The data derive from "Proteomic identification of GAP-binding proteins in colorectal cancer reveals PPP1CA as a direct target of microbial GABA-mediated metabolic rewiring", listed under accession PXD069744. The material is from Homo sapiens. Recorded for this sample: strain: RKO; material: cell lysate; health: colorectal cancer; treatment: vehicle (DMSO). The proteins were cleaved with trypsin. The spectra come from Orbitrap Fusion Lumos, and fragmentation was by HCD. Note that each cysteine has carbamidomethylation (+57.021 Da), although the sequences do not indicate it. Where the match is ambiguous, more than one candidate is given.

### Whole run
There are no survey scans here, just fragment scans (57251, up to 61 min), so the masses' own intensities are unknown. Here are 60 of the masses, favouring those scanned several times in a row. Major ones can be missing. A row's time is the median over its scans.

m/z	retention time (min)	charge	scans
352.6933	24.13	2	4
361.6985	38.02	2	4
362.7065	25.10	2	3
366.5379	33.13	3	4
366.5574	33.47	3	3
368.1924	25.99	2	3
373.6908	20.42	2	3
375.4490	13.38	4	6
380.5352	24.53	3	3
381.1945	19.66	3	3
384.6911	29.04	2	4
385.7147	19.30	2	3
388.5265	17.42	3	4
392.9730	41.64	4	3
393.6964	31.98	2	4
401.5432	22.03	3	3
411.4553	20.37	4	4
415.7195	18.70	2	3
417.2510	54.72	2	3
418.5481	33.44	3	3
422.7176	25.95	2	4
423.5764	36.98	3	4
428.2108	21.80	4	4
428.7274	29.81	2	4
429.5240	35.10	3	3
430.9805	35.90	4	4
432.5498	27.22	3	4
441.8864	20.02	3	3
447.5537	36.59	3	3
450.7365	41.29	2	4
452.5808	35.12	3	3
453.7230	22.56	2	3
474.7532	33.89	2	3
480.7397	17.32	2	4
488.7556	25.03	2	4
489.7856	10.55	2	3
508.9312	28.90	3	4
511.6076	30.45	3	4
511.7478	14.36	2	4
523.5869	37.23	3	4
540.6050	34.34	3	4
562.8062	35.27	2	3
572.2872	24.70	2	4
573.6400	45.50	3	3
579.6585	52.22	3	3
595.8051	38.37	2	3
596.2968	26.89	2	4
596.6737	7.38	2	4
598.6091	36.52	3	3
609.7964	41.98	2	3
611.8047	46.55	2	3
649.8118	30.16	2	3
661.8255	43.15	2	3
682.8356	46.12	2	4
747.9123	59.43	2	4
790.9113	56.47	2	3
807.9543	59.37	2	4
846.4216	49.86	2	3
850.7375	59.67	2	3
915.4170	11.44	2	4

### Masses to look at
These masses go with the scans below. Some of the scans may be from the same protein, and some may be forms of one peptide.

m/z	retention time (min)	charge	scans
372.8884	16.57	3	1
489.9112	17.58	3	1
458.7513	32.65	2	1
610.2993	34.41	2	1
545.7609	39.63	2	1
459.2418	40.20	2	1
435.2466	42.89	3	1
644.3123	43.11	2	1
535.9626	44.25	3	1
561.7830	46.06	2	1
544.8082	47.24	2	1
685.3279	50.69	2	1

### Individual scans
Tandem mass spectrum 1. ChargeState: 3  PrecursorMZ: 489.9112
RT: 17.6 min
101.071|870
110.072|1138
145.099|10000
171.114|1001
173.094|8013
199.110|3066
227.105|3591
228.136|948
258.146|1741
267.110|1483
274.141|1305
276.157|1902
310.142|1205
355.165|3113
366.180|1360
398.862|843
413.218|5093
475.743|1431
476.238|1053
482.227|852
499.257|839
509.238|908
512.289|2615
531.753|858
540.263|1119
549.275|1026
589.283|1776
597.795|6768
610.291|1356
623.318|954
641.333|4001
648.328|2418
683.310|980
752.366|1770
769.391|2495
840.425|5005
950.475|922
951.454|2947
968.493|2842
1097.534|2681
Matches:
1) TATPQ[Deamidated]QAQEVHEK [0.98]
Protein: Triosephosphate isomerase (TPI1, P60174)
Peak assignments: 145.099 (a2); 173.094 (b2); 597.795 (y10 2+); 413.218 (y3); 840.425 (y7); 641.333 (y5); 227.105 (int. PQ[Deamidated]); 355.165 (int. PQ[Deamidated]Q); 199.110 (int. TP); 951.454 (y8-NH3); 968.493 (y8); 1097.534 (y9); 512.289 (y4); 769.391 (y6); 648.328 (y11 2+); 276.157 (y2); 589.283 (y10-NH3 2+); 752.366 (y6-NH3); 258.146 (y2-H2O); 267.110 (int. HE); 475.743 (y8-H2O 2+); 366.180 (int. EVH); 610.291 (b6-H2O); 274.141 (b3); 110.072 (imm(H)); 540.263 (y9-H2O 2+); 476.238 (y8-NH3 2+); 549.275 (y9 2+); 171.114 (int. TP-CO); 683.310 (int. PQ[Deamidated]QAQE); 623.318 (y5-H2O); 950.475 (y8-H2O); 101.071 (imm(Q)); 482.227 (b5-H2O)

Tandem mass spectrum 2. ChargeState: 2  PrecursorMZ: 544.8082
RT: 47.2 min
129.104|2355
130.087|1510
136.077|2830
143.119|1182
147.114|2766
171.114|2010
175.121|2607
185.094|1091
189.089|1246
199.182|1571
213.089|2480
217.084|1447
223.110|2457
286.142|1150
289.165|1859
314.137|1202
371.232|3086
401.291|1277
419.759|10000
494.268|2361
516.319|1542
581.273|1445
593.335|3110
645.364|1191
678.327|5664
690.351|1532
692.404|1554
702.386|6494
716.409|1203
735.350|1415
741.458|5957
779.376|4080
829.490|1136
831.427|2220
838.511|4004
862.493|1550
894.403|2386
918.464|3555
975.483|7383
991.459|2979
Matches:
1) YSPPAEVVVK [0.65]
2) anything else [0.35]
Protein: Mitochondrial proton/calcium exchanger protein (LETM1, O95202), if the peptide is right
Peak assignments: 419.759 (y8 2+); 741.458 (y7); 838.511 (y8); 593.335 (int. PPAEVV); 371.232 (y7 2+); 136.077 (imm(Y)); 147.114 (y1); 223.110 (a2); 494.268 (int. PPAEV); 129.104 (y1-H2O); 130.087 (y1-NH3)

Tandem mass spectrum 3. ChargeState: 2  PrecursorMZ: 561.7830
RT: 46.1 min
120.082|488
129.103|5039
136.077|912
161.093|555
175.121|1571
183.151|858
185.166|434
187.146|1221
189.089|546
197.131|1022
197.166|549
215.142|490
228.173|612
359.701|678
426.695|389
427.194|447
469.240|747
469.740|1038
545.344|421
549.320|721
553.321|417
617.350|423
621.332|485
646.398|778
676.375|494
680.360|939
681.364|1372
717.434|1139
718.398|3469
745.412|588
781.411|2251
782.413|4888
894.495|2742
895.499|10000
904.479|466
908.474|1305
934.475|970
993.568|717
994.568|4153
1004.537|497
Matches:
1) TSSQ[Deamidated]PGFLER [0.55]
2) anything else [0.45]
Protein: Transmembrane protein 43 (TMEM43, Q9BTV4), if the peptide is right
Peak assignments: 718.398 (y6); 175.121 (y1); 934.475 (y8); 359.701 (y6 2+); 161.093 (a2); 189.089 (b2); 120.082 (imm(F))

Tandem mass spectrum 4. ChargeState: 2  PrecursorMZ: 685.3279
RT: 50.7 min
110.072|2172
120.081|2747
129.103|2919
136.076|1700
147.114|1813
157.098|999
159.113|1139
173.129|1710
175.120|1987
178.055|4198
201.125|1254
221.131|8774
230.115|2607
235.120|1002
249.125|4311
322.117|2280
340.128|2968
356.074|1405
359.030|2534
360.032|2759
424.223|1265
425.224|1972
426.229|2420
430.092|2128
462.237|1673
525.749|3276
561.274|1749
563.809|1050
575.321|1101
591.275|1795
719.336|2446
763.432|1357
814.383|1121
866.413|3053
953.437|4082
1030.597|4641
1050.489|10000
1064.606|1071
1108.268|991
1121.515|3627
Matches:
1) TFAPSFQQ[Deamidated]EASR [0.95]
Protein: CUB domain-containing protein 1 (CDCP1, Q9H5V8)
Peak assignments: 1050.489 (y9); 221.131 (a2); 249.125 (b2); 953.437 (y8); 1121.515 (y10); 525.749 (y9 2+); 866.413 (y7); 120.081 (imm(F)); 719.336 (y6); 175.120 (y1); 591.275 (y5); 561.274 (y10 2+); 462.237 (y4)

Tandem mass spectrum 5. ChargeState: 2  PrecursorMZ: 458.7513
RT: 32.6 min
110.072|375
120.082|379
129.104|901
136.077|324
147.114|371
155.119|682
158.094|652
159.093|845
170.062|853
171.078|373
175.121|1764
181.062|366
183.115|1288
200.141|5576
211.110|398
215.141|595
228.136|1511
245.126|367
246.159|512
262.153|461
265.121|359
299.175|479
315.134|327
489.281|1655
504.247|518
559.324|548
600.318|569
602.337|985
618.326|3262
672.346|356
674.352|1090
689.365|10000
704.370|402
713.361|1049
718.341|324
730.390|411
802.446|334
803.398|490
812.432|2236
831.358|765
Matches:
1) NLAENISR [0.99]
Protein: Glycogen phosphorylase, liver form (PYGL, P06737) (or a close relative)
Peak assignments: 689.365 (y6); 200.141 (a2); 618.326 (y5); 175.121 (y1); 489.281 (y4); 228.136 (b2); 158.094 (y1-NH3); 600.318 (y5-H2O); 299.175 (b3); 262.153 (y2); 211.110 (b2-NH3); 245.126 (y2-NH3); 802.446 (y7); 315.134 (int. AEN)

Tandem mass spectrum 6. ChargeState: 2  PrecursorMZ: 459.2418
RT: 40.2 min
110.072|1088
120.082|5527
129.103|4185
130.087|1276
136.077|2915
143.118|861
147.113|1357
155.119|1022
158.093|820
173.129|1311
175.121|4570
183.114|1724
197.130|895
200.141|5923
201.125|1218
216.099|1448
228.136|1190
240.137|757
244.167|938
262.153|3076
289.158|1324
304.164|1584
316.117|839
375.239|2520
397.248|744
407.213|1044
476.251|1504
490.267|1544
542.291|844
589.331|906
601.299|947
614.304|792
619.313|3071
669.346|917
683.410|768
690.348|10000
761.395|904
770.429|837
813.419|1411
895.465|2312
Against scan 5, this peptide measures about 0.98 Da heavier. Shared peaks include scan 5's b2, y1 and y2. Shifted by that mass: that scan's y4 to 490.267, y5 to 619.313, y6 to 690.348.
Matches:
1) NLAEN[Deamidated]ISR [0.99]
Protein: Glycogen phosphorylase, liver form (PYGL, P06737) (or a close relative)
Peak assignments: 690.348 (y6); 200.141 (a2); 175.121 (y1); 262.153 (y2); 619.313 (y5); 375.239 (y3); 183.114 (int. IS-H2O); 490.267 (y4); 173.129 (int. IS-CO); 201.125 (int. IS); 228.136 (b2); 601.299 (y5-H2O); 316.117 (int. AEN[Deamidated]); 158.093 (y1-NH3)

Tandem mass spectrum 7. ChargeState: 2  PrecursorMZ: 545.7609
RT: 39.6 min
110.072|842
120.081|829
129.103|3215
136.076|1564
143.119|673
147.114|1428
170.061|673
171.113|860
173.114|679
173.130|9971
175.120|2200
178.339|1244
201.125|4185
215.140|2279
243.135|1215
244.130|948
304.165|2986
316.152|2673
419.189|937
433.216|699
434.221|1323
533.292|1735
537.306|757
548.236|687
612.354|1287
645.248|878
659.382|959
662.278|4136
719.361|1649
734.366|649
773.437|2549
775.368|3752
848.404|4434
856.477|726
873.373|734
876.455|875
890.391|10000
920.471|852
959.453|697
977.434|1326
Matches:
1) SLDLNEDER [0.99]
Protein: Eukaryotic translation initiation factor 2 subunit 1 (EIF2S1, P05198)
Peak assignments: 890.391 (y7); 173.130 (a2); 201.125 (b2); 662.278 (y5); 775.368 (y6); 304.165 (y2); 316.152 (b3); 175.120 (y1); 419.189 (y3); 645.248 (y5-NH3); 873.373 (y7-NH3); 548.236 (y4)

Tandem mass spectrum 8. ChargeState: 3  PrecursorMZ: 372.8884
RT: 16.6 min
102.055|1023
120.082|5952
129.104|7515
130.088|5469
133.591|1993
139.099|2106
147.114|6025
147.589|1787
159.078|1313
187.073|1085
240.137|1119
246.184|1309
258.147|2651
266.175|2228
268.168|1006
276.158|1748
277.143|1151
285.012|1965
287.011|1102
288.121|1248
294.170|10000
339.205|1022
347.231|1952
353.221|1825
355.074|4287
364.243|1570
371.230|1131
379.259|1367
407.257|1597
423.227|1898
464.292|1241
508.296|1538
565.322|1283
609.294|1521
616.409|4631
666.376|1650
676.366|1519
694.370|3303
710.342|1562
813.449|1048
Matches:
1) RHITM[Oxidation]LSIK with an M+2 precursor [0.95]
Protein: CUB domain-containing protein 1 (CDCP1, Q9H5V8)
Peak assignments: 294.170 (b2); 129.104 (y1-H2O); 147.114 (y1); 130.088 (y1-NH3); 266.175 (a2); 347.231 (y3); 147.589 (b2 2+); 276.158 (b2-H2O); 407.257 (b3); 508.296 (b4); 379.259 (a3); 277.143 (b2-NH3)

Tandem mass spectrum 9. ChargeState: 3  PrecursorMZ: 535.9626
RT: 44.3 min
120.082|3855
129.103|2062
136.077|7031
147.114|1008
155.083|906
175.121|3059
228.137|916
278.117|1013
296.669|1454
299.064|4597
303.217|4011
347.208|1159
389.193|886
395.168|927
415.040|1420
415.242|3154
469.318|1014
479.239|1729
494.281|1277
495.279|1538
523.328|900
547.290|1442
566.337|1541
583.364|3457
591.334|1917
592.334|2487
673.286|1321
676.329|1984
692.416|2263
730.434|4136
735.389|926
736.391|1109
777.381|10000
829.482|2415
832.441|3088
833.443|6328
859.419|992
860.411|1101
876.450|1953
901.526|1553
Matches:
1) KGVAINFVTEEDKR [0.99]
Protein: Eukaryotic initiation factor 4A-II (EIF4A2, Q14240)
Peak assignments: 777.381 (y6); 730.434 (b7); 303.217 (y2); 120.082 (imm(F)); 583.364 (b6); 175.121 (y1); 676.329 (y5); 876.450 (y7); 566.337 (b6-NH3); 547.290 (y4); 469.318 (b5); 859.419 (y7-NH3); 228.137 (int. IN); 389.193 (y6 2+)

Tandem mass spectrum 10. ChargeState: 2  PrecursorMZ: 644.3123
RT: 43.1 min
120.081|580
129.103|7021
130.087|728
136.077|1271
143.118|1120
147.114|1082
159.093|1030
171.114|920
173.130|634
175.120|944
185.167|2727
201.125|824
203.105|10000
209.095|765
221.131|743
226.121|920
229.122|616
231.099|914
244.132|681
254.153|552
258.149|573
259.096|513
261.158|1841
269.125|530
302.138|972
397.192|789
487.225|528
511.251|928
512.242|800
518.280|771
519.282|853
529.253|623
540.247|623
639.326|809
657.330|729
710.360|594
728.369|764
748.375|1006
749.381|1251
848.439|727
Matches:
1) AVTEGAQAVEEPS [0.80]
2) anything else [0.20]
Protein: NADH-ubiquinone oxidoreductase 75 kDa subunit, mitochondrial (NDUFS1, P28331), if the peptide is right
Peak assignments: 203.105 (y2); 143.118 (a2); 511.251 (b6-H2O); 171.114 (b2); 639.326 (b7-H2O); 728.369 (b8); 657.330 (b7); 529.253 (b6); 710.360 (b8-H2O); 254.153 (b3-H2O)

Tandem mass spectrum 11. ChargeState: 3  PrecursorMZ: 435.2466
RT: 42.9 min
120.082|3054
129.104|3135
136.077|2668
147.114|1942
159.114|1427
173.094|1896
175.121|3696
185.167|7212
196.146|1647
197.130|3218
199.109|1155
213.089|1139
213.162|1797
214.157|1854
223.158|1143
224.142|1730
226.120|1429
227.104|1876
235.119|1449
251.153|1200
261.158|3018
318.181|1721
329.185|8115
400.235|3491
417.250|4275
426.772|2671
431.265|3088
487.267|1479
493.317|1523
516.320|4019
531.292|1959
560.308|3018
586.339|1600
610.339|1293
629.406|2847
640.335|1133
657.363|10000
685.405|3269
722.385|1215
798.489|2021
Matches:
1) AEAPHIVVGTPGR [0.75]
2) anything else [0.25]
Protein: Eukaryotic initiation factor 4A-II (EIF4A2, Q14240), if the peptide is right
Peak assignments: 175.121 (y1); 400.235 (b8-H2O 2+); 685.405 (y7); 798.489 (y8); 173.094 (a2); 586.339 (y6); 487.267 (y5)

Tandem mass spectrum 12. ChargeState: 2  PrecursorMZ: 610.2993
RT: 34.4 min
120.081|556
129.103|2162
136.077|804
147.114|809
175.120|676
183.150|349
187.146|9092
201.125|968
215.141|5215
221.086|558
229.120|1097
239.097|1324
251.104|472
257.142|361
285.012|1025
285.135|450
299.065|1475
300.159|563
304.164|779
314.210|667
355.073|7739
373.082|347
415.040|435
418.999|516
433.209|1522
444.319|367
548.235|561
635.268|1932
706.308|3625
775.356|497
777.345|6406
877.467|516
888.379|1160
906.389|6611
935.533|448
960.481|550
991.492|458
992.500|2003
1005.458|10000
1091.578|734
Matches:
1) TIVEAASDEER [0.99]
Protein: Histone PARylation factor 1 (HPF1, Q9NWY4)
Peak assignments: 1005.458 (y9); 187.146 (a2); 906.389 (y8); 777.345 (y7); 215.141 (b2); 706.308 (y6); 635.268 (y5); 433.209 (y3); 888.379 (y8-H2O); 229.120 (int. VE); 201.125 (int. VE-CO); 304.164 (y2); 175.120 (y1); 314.210 (b3); 300.159 (int. VEA); 548.235 (y4)

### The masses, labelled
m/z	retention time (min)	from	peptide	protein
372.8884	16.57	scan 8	RHITM[Oxidation]LSIK with an M+2 precursor	CDCP1
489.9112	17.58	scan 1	TATPQ[Deamidated]QAQEVHEK	TPI1
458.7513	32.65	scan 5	NLAENISR	PYGL (or a close relative)
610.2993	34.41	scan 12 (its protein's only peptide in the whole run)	TIVEAASDEER	HPF1 (rests on one peptide)
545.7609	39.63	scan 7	SLDLNEDER	EIF2S1
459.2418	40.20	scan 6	NLAEN[Deamidated]ISR	PYGL (or a close relative)
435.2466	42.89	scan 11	AEAPHIVVGTPGR (uncertain)	EIF4A2, if the peptide is right
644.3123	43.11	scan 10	AVTEGAQAVEEPS (uncertain)	NDUFS1, if the peptide is right
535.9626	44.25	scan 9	KGVAINFVTEEDKR	EIF4A2
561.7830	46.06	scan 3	TSSQ[Deamidated]PGFLER (uncertain)	TMEM43, if the peptide is right
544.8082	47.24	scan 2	YSPPAEVVVK (uncertain)	LETM1, if the peptide is right
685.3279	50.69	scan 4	TFAPSFQQ[Deamidated]EASR	CDCP1

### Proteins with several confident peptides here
- Scans 4 and 8: 2 peptides of CUB domain-containing protein 1 (CDCP1, Q9H5V8). These scans cover residues 63-71 and 519-530 of its 836 residues.